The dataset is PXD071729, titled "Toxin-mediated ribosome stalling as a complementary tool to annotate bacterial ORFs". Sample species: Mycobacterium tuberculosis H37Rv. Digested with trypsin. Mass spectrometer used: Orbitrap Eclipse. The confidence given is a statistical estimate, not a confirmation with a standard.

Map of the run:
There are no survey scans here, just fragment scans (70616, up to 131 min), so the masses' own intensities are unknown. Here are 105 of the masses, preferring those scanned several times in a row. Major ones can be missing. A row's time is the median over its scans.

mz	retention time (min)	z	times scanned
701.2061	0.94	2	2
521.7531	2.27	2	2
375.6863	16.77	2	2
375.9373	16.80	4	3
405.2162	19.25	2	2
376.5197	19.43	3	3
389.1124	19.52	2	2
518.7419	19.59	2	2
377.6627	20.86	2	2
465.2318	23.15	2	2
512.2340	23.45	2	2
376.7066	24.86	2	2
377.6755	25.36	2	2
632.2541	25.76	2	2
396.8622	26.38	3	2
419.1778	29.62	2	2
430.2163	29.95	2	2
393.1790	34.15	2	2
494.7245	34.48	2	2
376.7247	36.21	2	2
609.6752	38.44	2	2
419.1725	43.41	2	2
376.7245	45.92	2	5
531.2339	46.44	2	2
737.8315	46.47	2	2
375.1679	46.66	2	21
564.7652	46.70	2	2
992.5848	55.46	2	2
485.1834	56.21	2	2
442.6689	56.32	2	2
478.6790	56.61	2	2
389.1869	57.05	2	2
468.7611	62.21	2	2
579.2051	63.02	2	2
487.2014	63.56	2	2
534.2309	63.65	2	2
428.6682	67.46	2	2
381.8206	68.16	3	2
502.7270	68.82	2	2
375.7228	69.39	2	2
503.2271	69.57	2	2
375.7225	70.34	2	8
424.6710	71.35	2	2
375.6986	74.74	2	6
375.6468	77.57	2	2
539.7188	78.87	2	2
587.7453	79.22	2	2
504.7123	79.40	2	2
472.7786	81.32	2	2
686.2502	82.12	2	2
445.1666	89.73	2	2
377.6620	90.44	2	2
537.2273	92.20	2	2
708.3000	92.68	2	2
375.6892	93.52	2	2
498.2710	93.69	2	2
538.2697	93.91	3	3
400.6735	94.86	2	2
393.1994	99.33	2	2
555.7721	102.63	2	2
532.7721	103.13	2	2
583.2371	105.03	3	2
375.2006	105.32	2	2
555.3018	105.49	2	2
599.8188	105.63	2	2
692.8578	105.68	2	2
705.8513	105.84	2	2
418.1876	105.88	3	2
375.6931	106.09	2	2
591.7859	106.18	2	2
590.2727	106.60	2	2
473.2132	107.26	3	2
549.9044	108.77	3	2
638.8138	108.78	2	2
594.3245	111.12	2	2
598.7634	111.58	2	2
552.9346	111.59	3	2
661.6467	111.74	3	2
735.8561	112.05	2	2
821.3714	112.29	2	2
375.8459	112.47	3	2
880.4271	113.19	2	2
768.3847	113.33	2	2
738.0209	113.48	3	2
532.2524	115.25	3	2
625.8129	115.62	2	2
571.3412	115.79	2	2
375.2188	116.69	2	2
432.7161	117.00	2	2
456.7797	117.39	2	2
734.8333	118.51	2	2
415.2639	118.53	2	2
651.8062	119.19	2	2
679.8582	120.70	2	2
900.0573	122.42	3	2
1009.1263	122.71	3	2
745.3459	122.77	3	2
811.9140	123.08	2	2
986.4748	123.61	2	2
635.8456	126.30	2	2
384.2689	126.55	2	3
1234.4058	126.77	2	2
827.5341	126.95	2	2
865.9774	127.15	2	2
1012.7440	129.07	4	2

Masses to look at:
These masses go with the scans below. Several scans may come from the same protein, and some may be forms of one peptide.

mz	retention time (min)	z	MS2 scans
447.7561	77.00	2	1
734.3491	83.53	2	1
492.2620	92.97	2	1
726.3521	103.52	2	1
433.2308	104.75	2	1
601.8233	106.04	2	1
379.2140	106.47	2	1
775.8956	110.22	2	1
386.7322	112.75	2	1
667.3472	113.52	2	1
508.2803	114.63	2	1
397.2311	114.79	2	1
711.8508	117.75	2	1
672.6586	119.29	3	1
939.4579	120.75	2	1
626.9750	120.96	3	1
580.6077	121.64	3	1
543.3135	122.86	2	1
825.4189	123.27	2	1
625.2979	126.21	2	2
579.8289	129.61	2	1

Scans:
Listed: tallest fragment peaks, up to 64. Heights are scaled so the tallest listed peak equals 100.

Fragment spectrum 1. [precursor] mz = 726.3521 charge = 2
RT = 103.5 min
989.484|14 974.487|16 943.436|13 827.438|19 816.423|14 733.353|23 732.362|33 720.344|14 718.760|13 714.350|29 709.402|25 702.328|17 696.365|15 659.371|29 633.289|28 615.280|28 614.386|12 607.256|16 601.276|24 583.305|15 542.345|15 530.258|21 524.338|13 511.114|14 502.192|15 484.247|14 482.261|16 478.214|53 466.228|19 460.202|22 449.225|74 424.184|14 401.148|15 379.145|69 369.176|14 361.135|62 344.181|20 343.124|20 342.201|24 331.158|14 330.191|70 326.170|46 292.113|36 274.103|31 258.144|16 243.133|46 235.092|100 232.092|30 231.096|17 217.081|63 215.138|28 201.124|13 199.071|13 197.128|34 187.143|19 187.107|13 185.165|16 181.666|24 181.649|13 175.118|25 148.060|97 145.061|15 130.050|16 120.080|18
Assignments: y1 = 148.060 | y2 = 235.092 | y3 = 292.113 | y4 = 379.145 | y5 = 478.214 | y6 = 607.256 | y7 = 720.344 | b2 = 215.138 | b3 = 344.181 | b6 = 633.289 | b7 = 732.362 | b9 = 974.487 | y1-H2O = 130.050 | y2-H2O = 217.081 | y3-H2O = 274.103 | y4-H2O = 361.135 | y5-H2O = 460.202 | y7-H2O = 702.328 | b2-H2O = 197.128 | b3-H2O = 326.170 | b6-H2O = 615.280 | b7-H2O = 714.350 | b8-H2O = 827.438 | a2 = 187.143 | internal SG = 145.061 | internal VS = 187.107 | internal TE = 231.096 | internal SGS = 232.092 | internal LE = 243.133 | internal SAV = 258.144 | internal VSGS = 331.158 | internal VLE = 342.201
Call: LTEMSAVLEVSGSE, probability 99%
Source protein: DUF7455 domain-containing protein (CAB90_03040, A0A2I7WAC2)

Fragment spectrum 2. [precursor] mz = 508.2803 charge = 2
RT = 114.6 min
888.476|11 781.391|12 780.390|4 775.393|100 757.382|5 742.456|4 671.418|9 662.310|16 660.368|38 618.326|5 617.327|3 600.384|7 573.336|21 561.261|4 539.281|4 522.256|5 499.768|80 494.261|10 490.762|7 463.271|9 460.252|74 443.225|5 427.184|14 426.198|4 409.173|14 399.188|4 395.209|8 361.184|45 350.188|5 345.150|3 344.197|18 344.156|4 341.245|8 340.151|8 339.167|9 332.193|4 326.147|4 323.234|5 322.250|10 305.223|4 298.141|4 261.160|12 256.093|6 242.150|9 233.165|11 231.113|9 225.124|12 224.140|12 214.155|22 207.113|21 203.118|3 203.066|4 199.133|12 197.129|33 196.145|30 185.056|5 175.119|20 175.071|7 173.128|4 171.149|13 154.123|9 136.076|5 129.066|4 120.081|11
Assignments: y1 = 175.119 | y6 = 600.384 | y7 = 671.418 | y8 = 742.456 | b2 = 203.066 | b2-H2O = 185.056 | b3-H2O = 256.093 | a2 = 175.071 | prec-NH3++ = 499.768
Call: DSAAAAVAALR, probability 99%
Source protein: Cation-transporting P-type ATPase B (ctpB, P9WPT9)
Probably mixed in: QLDSIVGER, charge 2, m/z 508.77; its peaks: b2 = 242.150 | y3 = 361.184 | y4 = 460.252 | y5 = 573.336 | y6 = 660.368 | y7 = 775.393 | y8 = 888.476

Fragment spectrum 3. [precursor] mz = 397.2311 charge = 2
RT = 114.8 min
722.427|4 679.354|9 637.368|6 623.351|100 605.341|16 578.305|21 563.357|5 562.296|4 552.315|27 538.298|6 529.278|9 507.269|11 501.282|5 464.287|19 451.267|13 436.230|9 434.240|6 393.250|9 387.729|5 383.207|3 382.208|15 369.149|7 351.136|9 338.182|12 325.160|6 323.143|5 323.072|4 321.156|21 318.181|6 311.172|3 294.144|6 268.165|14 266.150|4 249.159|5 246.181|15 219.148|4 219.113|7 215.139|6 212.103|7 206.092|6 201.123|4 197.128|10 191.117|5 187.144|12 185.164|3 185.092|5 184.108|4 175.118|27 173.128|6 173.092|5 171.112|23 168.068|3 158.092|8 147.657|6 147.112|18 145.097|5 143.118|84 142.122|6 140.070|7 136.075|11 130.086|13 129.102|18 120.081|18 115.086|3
Assignments: y1 = 175.118 | y2 = 338.182 | y3 = 451.267 | y4 = 552.315 | y5 = 623.351 | y6 = 722.427 | b2 = 171.112 | y1-NH3 = 158.092 | y2-NH3 = 321.156 | y3-NH3 = 434.240 | y5-H2O = 605.341 | a2 = 143.118 | internal AT-CO = 145.097 | internal AT = 173.092 | immonium Y = 136.075
Call: AVATLYR, probability 99%
Source protein: SteA-like C-terminal domain-containing protein (Rv1697, O33198)
Probably mixed in: LTAAGFGR, charge 2, m/z 396.72; its peaks: b2 = 215.139 | y4 = 436.230 | y5 = 507.269 | y6 = 578.305 | y7 = 679.354

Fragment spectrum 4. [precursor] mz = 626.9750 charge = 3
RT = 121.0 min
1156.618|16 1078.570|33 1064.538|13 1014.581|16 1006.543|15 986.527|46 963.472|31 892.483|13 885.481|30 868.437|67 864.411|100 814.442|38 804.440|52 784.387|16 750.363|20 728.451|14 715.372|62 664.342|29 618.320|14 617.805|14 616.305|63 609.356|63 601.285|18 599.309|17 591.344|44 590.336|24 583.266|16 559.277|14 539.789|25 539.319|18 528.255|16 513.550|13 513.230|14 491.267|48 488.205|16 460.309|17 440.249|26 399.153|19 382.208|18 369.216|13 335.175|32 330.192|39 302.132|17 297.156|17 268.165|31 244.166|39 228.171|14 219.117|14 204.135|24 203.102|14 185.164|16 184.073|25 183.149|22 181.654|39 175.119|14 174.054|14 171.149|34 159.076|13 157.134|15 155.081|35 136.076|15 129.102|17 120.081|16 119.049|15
Assignments: y2 = 204.135 | y3 = 335.175 | y5 = 491.267 | y6 = 590.336 | y7 = 750.363 | y8 = 864.411 | y9 = 963.472 | y10 = 1064.538 | b5 = 488.205 | b6 = 601.285 | y1-H2O = 129.102 | b4-H2O = 399.153 | b6-H2O = 583.266 | a2 = 159.076 | y6 isotope = 591.344
Call: ADTEALVNTVNC(+57.02)VGVMGK via the M+1 peak, probability 99%
Source protein: DNA ADP-ribosyl glycohydrolase (darG, O53605)

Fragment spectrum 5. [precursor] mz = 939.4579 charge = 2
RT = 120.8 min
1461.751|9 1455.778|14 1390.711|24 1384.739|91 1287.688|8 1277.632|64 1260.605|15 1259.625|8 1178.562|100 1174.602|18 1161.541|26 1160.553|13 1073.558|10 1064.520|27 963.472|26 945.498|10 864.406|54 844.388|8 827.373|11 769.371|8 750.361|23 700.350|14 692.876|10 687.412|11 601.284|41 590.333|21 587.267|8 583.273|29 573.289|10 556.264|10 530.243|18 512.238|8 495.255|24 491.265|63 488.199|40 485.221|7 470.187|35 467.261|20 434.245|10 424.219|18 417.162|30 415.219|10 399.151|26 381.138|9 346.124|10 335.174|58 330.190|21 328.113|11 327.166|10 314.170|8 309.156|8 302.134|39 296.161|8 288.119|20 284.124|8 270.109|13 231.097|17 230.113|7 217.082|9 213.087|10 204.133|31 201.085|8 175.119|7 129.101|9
Assignments: y2 = 204.133 | y3 = 335.174 | y4 = 434.245 | y5 = 491.265 | y6 = 590.333 | y7 = 750.361 | y8 = 864.406 | y9 = 963.472 | y10 = 1064.520 | y11 = 1178.562 | y12 = 1277.632 | y13 = 1390.711 | y14 = 1461.751 | b3 = 288.119 | b4 = 417.162 | b5 = 488.199 | b6 = 601.284 | b7 = 700.350 | y1-H2O = 129.101 | y11-H2O = 1160.553 | y11-NH3 = 1161.541 | y12-H2O = 1259.625 | y12-NH3 = 1260.605 | b3-H2O = 270.109 | b4-H2O = 399.151 | b5-H2O = 470.187 | b6-H2O = 583.273 | a6 = 573.289 | internal EA = 201.085 | internal TE-H2O = 213.087 | internal DT = 217.082 | internal TE = 231.097 | internal TEA-H2O = 284.124 | internal EAL-H2O = 296.161 | internal TEA = 302.134 | internal EAL = 314.170 | internal DTE-H2O = 328.113 | internal DTE = 346.124 | internal TEAL = 415.219
Call: ADTEALVNTVNC(+57.02)VGVMGK, probability 99%
Source protein: DNA ADP-ribosyl glycohydrolase (darG, O53605)

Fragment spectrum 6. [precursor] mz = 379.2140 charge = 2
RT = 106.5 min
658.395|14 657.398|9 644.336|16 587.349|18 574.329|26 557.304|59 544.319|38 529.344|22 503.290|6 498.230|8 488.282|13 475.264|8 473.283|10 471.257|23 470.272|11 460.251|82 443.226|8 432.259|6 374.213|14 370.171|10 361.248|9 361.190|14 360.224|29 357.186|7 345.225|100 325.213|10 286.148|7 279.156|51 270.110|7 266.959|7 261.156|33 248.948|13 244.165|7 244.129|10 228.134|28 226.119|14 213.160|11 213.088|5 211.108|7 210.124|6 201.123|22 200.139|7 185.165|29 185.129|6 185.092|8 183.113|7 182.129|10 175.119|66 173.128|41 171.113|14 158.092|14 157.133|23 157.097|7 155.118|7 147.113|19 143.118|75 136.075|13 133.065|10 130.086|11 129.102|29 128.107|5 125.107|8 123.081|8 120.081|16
Assignments: y1 = 175.119 | y3 = 345.225 | y4 = 460.251 | y5 = 557.304 | y5++ = 279.156 | y6 = 644.336 | b2 = 201.123 | y1-NH3 = 158.092 | y4-NH3 = 443.226 | b2-H2O = 183.113 | a2 = 173.128 | internal PDG = 270.110
Call: LSPDGLR, probability 99%
Source protein: L,D-transpeptidase 2 (ldtB, I6Y9J2)

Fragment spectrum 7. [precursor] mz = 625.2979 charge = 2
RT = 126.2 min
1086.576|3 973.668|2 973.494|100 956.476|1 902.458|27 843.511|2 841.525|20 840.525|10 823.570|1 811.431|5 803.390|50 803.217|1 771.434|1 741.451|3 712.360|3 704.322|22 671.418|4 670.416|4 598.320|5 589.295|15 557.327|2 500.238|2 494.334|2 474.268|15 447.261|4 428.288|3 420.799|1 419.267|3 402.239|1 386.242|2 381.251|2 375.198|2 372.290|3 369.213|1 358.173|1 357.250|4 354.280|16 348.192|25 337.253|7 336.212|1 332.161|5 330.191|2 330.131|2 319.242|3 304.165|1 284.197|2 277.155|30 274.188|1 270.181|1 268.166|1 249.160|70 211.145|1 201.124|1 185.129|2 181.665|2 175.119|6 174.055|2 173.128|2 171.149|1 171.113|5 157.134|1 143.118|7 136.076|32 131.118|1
Assignments: none
Call: none found
Seems to contain ions of: YIAVVDDVAER, charge 2, m/z 625.32; its peaks: y1 = 175.119 | b2 = 277.155 | b3 = 348.192 | y3 = 375.198 | b4 = 447.261 | y4 = 474.268 | y5 = 589.295 | y6 = 704.322 | y7 = 803.390 | y8 = 902.458 | y9 = 973.494 | y10 = 1086.576

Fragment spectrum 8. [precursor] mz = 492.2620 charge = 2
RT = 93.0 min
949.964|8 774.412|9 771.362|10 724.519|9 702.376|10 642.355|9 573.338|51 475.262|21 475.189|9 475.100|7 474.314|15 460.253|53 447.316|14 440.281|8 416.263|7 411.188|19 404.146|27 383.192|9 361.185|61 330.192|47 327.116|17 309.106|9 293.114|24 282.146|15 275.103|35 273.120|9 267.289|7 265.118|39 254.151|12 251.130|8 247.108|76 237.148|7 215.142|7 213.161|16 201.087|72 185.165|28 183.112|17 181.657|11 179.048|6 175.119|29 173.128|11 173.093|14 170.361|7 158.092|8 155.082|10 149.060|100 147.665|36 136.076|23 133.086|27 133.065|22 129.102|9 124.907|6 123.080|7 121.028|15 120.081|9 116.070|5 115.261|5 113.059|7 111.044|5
Assignments: y1 = 175.119 | y3 = 361.185 | y4 = 460.253 | y5 = 573.338 | y6 = 702.376 | b3 = 282.146 | b4 = 411.188 | y1-NH3 = 158.092 | y2-NH3 = 273.120 | b3-NH3 = 265.118 | a2 = 183.112 | a3 = 254.151 | a4 = 383.192
Call: (-17.03)-QVAELVADR, probability 99%
Source protein: Probable DNA polymerase III subunit delta (holA, P71730)

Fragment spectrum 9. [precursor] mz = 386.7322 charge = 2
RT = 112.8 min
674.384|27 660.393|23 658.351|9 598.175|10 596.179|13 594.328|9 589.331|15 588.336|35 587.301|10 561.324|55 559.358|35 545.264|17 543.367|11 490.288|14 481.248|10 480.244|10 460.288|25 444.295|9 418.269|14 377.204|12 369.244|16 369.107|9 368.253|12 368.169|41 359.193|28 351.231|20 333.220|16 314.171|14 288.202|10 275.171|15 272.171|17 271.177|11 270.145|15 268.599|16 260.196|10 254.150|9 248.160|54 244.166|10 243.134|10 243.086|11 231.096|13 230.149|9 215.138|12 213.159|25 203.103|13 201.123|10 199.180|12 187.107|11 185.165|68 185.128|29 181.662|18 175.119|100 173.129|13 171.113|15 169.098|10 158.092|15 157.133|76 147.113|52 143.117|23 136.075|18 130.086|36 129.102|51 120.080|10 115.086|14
Assignments: y1 = 147.113 | y3 = 275.171 | y6 = 588.336 | b2 = 185.128 | y1-H2O = 129.102 | y1-NH3 = 130.086 | y2-NH3 = 201.123 | a2 = 157.133
Call: ALAELGAK, probability 80%
Source protein: Cation-transporting P-type ATPase B (ctpB, P9WPT9), if the peptide is right
Probably mixed in: IVALETK, charge 2, m/z 387.24; its peaks: b2 = 213.159 | y2 = 248.160 | y3 = 377.204 | y4 = 490.288 | y5 = 561.324 | y6 = 660.393

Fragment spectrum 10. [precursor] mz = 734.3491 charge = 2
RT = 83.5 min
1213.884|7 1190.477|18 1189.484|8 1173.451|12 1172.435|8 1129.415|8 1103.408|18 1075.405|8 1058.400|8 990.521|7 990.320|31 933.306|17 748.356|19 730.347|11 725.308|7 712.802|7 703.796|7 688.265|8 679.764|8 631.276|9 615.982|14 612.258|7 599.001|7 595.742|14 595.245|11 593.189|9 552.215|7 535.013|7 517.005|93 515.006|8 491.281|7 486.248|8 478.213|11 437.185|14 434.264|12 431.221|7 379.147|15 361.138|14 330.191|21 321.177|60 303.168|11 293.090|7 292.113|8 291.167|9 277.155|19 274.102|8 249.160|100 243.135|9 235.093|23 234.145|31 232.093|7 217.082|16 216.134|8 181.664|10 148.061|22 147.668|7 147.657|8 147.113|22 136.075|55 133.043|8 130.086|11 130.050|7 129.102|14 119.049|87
Relative to scan 1, the neutral mass is about 15.99 Da heavier. Recurring here: scan 1's y1, y2, y3, y4 and y5. Moved by the same mass: scan 1's b7 to 748.356.
Assignments: y1 = 148.061 | y2 = 235.093 | y3 = 292.113 | y4 = 379.147 | y5 = 478.213 | b7 = 748.356 | y1-H2O = 130.050 | y2-H2O = 217.082 | y3-H2O = 274.102 | y4-H2O = 361.138 | b6-H2O = 631.276 | b7-H2O = 730.347
Call: LTEM(+15.99)SAVLEVSGSE, probability 90%
Source protein: DUF7455 domain-containing protein (CAB90_03040, A0A2I7WAC2)

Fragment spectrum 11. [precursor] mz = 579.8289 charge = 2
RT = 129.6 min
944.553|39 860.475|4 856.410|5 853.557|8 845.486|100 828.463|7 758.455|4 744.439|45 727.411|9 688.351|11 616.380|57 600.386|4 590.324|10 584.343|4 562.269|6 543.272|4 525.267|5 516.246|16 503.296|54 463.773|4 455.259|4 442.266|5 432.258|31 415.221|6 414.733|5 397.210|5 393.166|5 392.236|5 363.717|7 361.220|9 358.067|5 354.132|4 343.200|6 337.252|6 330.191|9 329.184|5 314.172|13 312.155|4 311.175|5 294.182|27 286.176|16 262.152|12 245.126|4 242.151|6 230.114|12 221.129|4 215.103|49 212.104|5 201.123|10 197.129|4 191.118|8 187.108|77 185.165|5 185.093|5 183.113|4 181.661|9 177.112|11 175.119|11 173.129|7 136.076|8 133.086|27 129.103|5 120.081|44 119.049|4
Assignments: y1 = 175.119 | y2 = 262.152 | y3 = 361.220 | y4 = 432.258 | y5 = 503.296 | y6 = 616.380 | y7 = 744.439 | y8 = 845.486 | y9 = 944.553 | b2 = 215.103 | b3 = 314.172 | b4 = 415.221 | b5 = 543.272 | y2-NH3 = 245.126 | y7-H2O++ = 363.717 | y8-NH3 = 828.463 | y8-NH3++ = 414.733 | y9-H2O++ = 463.773 | b4-H2O = 397.210 | b5-H2O = 525.267 | a2 = 187.108 | a3 = 286.176 | internal VT-CO = 173.129 | internal VT-H2O = 183.113 | internal VT = 201.123 | internal TQ-H2O = 212.104 | internal TQ = 230.114 | internal QL = 242.151 | internal VTQ-H2O = 311.175 | internal VTQ = 329.184 | internal TQL = 343.200 | internal VTQL = 442.266
Call: DVVTQLAAVSR, probability 99%
Source protein: Conserved protein (Rv1766, O06799)

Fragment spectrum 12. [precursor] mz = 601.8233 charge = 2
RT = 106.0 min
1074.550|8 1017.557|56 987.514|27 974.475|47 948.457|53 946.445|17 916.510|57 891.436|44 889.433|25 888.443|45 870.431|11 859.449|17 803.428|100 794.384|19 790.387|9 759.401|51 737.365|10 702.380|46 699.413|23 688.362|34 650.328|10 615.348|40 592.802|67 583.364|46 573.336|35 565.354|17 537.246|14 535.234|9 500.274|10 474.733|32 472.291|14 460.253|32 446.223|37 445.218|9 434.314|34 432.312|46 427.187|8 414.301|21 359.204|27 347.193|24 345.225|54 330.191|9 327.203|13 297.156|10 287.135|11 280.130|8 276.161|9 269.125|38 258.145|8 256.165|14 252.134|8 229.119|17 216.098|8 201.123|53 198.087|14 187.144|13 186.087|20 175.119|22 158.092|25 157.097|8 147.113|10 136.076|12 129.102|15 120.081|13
Assignments: y1 = 175.119 | y5 = 615.348 | y6 = 702.380 | y7 = 803.428 | y8 = 916.510 | y9 = 1017.557 | b2 = 186.087 | b3 = 287.135 | b3-H2O = 269.125 | a2 = 158.092
Call: NATLTSPELTR, probability 99%
Source protein: DUF7455 domain-containing protein (CAB90_03040, A0A2I7WAC2)
Probably mixed in: VGVGPGSIC(+57.02)TTR, charge 2, m/z 602.31; its peaks: b2 = 157.097 | b3 = 256.165 | y4 = 537.246 | y5 = 650.328 | y6 = 737.365 | y7 = 794.384 | y8 = 891.436 | y9 = 948.457

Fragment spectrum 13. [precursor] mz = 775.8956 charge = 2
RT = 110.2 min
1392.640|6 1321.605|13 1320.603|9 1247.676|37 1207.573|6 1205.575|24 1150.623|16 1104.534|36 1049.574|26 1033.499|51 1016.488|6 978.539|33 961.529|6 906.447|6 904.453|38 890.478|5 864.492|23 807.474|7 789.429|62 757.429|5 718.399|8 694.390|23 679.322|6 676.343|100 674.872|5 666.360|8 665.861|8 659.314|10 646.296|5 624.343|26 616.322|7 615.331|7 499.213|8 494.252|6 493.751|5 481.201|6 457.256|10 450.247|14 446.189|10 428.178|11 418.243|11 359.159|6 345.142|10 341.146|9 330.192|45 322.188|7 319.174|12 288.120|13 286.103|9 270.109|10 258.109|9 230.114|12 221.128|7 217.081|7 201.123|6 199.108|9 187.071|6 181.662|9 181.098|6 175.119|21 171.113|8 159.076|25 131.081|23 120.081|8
Assignments: y1 = 175.119 | y3 = 319.174 | y4 = 418.243 | y6 = 694.390 | y7 = 807.474 | y8 = 864.492 | y9 = 978.539 | y10 = 1049.574 | y11 = 1150.623 | y12 = 1247.676 | y12++ = 624.343 | y13++ = 674.872 | y12-H2O++ = 615.331 | y13-H2O++ = 665.861 | b3-H2O = 286.103 | y13-H2O++ isotope = 666.360
Call: DSTPTANGIYIVGSR, probability 99%
Source protein: L,D-transpeptidase 2 (ldtB, I6Y9J2)
Probably mixed in: SAADTAEDLPEQFR, charge 2, m/z 775.36; its peaks: b2 = 159.076 | b3 = 230.114 | y2 = 322.188 | b4 = 345.142 | b5 = 446.189 | y3 = 450.247 | y5 = 676.343 | y6 = 789.429 | y7 = 904.453 | y8 = 1033.499 | y9 = 1104.534 | y10 = 1205.575 | y11 = 1320.603

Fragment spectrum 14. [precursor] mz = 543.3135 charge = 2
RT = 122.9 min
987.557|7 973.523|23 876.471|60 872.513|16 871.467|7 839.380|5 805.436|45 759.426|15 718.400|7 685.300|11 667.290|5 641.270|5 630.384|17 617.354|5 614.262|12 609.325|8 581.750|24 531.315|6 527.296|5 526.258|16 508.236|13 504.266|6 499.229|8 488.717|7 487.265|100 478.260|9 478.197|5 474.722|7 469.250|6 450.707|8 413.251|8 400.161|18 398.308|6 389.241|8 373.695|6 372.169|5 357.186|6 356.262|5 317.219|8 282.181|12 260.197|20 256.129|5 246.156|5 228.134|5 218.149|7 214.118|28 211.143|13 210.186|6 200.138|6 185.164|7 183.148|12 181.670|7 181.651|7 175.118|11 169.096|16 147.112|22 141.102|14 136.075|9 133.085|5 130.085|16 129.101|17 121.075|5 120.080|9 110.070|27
Assignments: y1 = 147.112 | y2 = 218.149 | y3 = 317.219 | y5 = 531.315 | y6 = 630.384 | y7 = 759.426 | y8 = 872.513 | b2 = 214.118 | y1-H2O = 129.101 | y1-NH3 = 130.085 | y2-H2O = 200.138
Call: VNLEVDVVAK, probability 99%
Source protein: Riboflavin synthase (ribE, P9WK35)
Probably mixed in: LPASTIDELK, charge 2, m/z 543.81; its peaks: b2 = 211.143 | y2 = 260.197 | b3 = 282.181 | y3 = 389.241 | y4 = 504.266 | y5 = 617.354 | y6 = 718.400 | y7 = 805.436 | y8 = 876.471 | y9 = 973.523

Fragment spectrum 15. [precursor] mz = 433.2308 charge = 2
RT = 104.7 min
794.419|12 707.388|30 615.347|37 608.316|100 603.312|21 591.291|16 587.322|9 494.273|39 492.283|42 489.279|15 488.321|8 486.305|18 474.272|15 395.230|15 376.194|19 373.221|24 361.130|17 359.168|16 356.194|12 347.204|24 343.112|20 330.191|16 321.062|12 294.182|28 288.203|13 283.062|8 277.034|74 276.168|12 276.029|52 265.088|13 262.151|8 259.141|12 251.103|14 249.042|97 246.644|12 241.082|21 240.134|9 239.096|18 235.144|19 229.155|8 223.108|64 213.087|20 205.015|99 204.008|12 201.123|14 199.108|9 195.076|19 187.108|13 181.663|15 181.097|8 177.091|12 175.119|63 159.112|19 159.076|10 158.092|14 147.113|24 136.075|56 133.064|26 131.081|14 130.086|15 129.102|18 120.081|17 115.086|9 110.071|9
Assignments: y1 = 175.119 | y2 = 276.168 | y3 = 347.204 | y4 = 494.273 | y5 = 608.316 | y6 = 707.388 | y7 = 794.419 | b2 = 159.076 | y1-NH3 = 158.092 | y2-NH3 = 259.141 | y5-NH3 = 591.291 | b3-H2O = 240.134 | a2 = 131.081 | immonium F = 120.081
Call: ASVNFATR, probability 99%
Source protein: Cation-transporting P-type ATPase B (ctpB, P9WPT9)

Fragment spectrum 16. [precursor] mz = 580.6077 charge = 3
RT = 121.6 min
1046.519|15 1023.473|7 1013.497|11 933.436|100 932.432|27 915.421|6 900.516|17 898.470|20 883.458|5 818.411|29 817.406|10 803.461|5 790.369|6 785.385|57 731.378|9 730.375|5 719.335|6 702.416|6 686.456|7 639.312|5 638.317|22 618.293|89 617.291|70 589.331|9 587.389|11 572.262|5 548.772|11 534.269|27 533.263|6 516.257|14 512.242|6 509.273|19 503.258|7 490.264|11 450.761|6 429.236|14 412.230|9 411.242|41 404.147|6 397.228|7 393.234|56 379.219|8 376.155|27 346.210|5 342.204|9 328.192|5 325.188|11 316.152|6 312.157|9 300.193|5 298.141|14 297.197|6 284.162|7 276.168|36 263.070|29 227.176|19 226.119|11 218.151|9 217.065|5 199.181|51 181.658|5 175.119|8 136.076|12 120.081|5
Assignments: y1 = 175.119 | y5 = 503.258 | y7 = 719.335 | y8 = 790.369 | b9-H2O = 932.432 | immonium Y = 136.076
Call: GTDAITDYLATDAAADR, probability 90%
Source protein: DNA ADP-ribosyl glycohydrolase (darG, O53605)
Probably mixed in: M(+15.99)DLFEYQAK, charge 2, m/z 580.77; its peaks: y2 = 218.151 | b2 = 263.070 | y3 = 346.210 | b3 = 376.155 | y4 = 509.273 | y5 = 638.317 | y6 = 785.385 | y7 = 898.470 | y8 = 1013.497

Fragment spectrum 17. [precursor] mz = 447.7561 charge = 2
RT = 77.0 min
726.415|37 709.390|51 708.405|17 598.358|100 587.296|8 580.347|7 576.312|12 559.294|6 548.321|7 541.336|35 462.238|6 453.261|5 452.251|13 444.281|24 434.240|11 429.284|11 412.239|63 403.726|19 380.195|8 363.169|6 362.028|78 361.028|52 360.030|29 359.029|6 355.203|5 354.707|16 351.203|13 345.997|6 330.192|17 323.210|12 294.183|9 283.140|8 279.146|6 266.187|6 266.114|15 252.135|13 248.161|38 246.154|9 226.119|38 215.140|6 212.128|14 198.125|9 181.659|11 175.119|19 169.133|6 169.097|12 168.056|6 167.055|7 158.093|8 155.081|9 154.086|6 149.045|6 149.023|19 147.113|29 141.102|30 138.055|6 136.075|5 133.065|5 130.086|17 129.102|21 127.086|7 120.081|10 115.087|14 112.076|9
Assignments: y1 = 147.113 | y2 = 248.161 | y4 = 444.281 | y5 = 541.336 | y6 = 598.358 | y7 = 726.415 | y8++ = 412.239 | b2 = 169.097 | y1-H2O = 129.102 | y1-NH3 = 130.086 | y6-H2O = 580.347 | y7-H2O = 708.405 | y7-NH3 = 709.390 | y7-H2O++ = 354.707 | y8-NH3++ = 403.726 | b3-H2O = 279.146 | a2 = 141.102 | internal GP-CO = 127.086 | internal GP = 155.081 | internal PQ-CO = 198.125 | internal PQ = 226.119 | internal GPP = 252.135 | internal PQG = 283.140 | internal PPV = 294.183 | internal GPPV = 351.203 | internal PQGP = 380.195 | internal PQGPPV = 576.312
Call: APQGPPVTK, probability 99%
Source protein: Conserved protein (Rv2114, O33249)

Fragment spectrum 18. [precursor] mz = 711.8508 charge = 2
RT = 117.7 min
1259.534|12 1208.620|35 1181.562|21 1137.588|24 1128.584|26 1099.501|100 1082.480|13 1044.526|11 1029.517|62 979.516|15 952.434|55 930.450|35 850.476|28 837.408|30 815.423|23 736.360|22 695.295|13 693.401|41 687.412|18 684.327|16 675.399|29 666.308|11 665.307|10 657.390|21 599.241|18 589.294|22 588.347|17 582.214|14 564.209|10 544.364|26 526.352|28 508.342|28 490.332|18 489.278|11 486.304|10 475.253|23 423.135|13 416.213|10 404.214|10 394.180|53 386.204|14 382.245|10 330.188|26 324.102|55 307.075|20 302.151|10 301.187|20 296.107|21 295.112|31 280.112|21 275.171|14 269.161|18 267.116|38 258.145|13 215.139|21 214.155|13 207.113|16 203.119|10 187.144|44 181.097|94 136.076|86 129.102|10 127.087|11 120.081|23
Assignments: y3 = 301.187 | y4 = 416.213 | y8 = 815.423 | y9 = 930.450 | y10 = 1029.517 | y11 = 1128.584 | b2 = 295.112 | b3 = 394.180 | y1-H2O = 129.102 | a2 = 267.116 | immonium F = 120.081
Call: M(+15.99)FVVDTGQLDGPK, probability 99%
Source protein: DNA ADP-ribosyl glycohydrolase (darG, O53605)
Probably mixed in: YC(+57.02)FDTFNAEQK, charge 2, m/z 711.80; its peaks: y2 = 275.171 | b2 = 324.102 | y3 = 404.214 | y4 = 475.253 | y5 = 589.294 | y6 = 736.360 | y7 = 837.408 | y8 = 952.434 | y9 = 1099.501 | y10 = 1259.534

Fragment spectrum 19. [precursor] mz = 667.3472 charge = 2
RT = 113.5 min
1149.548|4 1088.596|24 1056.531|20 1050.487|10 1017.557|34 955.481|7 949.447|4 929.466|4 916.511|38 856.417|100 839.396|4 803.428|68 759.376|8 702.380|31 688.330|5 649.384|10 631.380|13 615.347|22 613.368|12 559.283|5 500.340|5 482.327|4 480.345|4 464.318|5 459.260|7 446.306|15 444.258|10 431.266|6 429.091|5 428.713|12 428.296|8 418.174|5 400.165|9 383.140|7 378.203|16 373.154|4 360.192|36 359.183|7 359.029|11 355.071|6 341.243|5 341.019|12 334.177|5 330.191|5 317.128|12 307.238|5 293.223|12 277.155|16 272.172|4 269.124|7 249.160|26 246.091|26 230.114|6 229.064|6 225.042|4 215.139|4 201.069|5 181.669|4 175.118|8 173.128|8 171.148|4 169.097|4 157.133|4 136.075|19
Compared with scan 12, the neutral mass is about 131.05 Da heavier. Recurring here: that scan's y1, y5, y6, y7, y8 and y9. Moved by the same mass: that scan's b2 to 317.128 (b3 here), b3 to 418.174 (b4 here).
Assignments: y1 = 175.118 | y5 = 615.347 | y6 = 702.380 | y7 = 803.428 | y8 = 916.511 | y9 = 1017.557 | y10 = 1088.596 | b2 = 246.091 | b3 = 317.128 | b4 = 418.174 | b2-NH3 = 229.064 | b4-H2O = 400.165
Call: MNATLTSPELTR, probability 90%
Source protein: DUF7455 domain-containing protein (CAB90_03040, A0A2I7WAC2)
Probably mixed in: YLTVPAEDATPR, charge 2, m/z 666.85; its peaks: y2 = 272.172 | b2 = 277.155 | b3 = 378.203 | y4 = 444.258 | y5 = 559.283 | y6 = 688.330 | y8 = 856.417 | y9 = 955.481 | y10 = 1056.531

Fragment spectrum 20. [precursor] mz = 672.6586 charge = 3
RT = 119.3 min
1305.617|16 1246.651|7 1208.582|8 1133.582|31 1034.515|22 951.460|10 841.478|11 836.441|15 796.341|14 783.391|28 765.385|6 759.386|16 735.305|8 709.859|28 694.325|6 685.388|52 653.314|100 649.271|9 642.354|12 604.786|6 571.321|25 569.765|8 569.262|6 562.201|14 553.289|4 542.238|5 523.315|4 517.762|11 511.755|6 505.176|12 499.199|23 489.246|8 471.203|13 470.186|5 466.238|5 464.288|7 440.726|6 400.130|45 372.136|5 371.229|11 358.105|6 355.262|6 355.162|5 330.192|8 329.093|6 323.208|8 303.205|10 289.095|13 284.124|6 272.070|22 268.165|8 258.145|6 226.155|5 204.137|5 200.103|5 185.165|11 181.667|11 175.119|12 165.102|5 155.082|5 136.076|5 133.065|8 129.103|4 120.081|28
Assignments: y1 = 175.119 | y5 = 571.321 | y6 = 642.354 | y8 = 836.441 | y9 = 951.460 | y10++ = 511.755 | y11++ = 569.262 | y12 = 1208.582 | y12++ = 604.786 | y13 = 1305.617 | y13++ = 653.314 | y14++ = 709.859 | y15++ = 759.386 | b3 = 272.070 | b4 = 400.130 | b5 = 499.199 | b7-NH3 = 694.325 | a4 = 372.136 | a5 = 471.203 | internal PG = 155.082 | internal AQ = 200.103 | internal PGL = 268.165 | internal PAD = 284.124 | internal PADA = 355.162 | internal PADAD = 470.186 | y11++ isotope = 569.765
Call: C(+39.99)GAQVVLPADADGHAPGLER, probability 70%
Source protein: SteA-like C-terminal domain-containing protein (Rv1697, O33198), if the peptide is right

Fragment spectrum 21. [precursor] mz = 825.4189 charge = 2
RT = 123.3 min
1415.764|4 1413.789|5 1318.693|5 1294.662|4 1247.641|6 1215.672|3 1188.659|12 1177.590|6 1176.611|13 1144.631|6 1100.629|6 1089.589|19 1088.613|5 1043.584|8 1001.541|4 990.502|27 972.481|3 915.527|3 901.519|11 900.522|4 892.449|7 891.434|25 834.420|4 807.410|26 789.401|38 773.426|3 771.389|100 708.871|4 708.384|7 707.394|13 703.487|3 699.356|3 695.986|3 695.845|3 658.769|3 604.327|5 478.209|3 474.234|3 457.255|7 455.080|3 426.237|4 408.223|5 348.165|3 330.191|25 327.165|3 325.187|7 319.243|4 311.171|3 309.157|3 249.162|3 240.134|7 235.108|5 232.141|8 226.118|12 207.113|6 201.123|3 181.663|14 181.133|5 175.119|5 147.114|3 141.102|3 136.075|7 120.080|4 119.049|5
Assignments: y1 = 175.119 | y2 = 232.141 | y4 = 478.209 | y8 = 834.420 | y9 = 891.434 | y10 = 990.502 | y12 = 1176.611 | y13 = 1247.641 | y14 = 1318.693 | b2 = 235.108 | b5 = 474.234 | y10-H2O = 972.481 | y15-H2O++ = 699.356 | a2 = 207.113 | internal PAA = 240.134 | internal PAAS = 327.165 | internal PAASV = 426.237 | immonium Y = 136.075
Call: AYPAASVVGGTVVMDGR, probability 99%
Source protein: Cation-transporting P-type ATPase B (ctpB, P9WPT9)

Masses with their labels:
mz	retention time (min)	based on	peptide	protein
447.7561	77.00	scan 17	APQGPPVTK	Conserved protein (O33249)
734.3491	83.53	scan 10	LTEM(+15.99)SAVLEVSGSE	DUF7455 domain-containing protein (A0A2I7WAC2)
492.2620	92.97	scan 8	(-17.03)-QVAELVADR	holA
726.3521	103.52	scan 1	LTEMSAVLEVSGSE	DUF7455 domain-containing protein (A0A2I7WAC2)
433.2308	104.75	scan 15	ASVNFATR	ctpB
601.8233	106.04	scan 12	NATLTSPELTR	DUF7455 domain-containing protein (A0A2I7WAC2)
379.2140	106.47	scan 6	LSPDGLR	ldtB
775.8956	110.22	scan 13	DSTPTANGIYIVGSR	ldtB
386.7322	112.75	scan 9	ALAELGAK (uncertain)	ctpB, if the peptide is right
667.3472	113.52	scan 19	MNATLTSPELTR	DUF7455 domain-containing protein (A0A2I7WAC2)
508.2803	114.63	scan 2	DSAAAAVAALR	ctpB
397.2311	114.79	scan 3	AVATLYR	SteA-like C-terminal domain-containing protein (O33198)
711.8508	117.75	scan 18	M(+15.99)FVVDTGQLDGPK	darG
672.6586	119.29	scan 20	C(+39.99)GAQVVLPADADGHAPGLER (uncertain)	SteA-like C-terminal domain-containing protein (O33198), if the peptide is right
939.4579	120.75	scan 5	ADTEALVNTVNC(+57.02)VGVMGK	darG
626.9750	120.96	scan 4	ADTEALVNTVNC(+57.02)VGVMGK via the M+1 peak	darG
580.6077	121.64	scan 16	GTDAITDYLATDAAADR	darG
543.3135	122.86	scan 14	VNLEVDVVAK	ribE
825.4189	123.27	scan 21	AYPAASVVGGTVVMDGR	ctpB
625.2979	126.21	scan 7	unknown	-
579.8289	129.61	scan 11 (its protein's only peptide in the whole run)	DVVTQLAAVSR	Conserved protein (O06799) (rests on one peptide)

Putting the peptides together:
- Scans 1, 10, 12 and 19: 3 peptides of DUF7455 domain-containing protein (CAB90_03040, A0A2I7WAC2). These scans cover residues 1-12 and 49-62 of its 62 residues.
- Scans 2, 15 and 21: 3 peptides of Cation-transporting P-type ATPase B (ctpB, P9WPT9). These scans cover residues 45-52, 307-323 and 579-589 of its 752 residues. Scan 9 may belong here too.
- Scans 4, 5, 16 and 18: 3 peptides of DNA ADP-ribosyl glycohydrolase (darG, O53605). These scans cover residues 12-29, 60-72 and 263-279 of its 352 residues.
- Scans 6 and 13: 2 peptides of L,D-transpeptidase 2 (ldtB, I6Y9J2). These scans cover residues 105-111 and 283-297 of its 408 residues.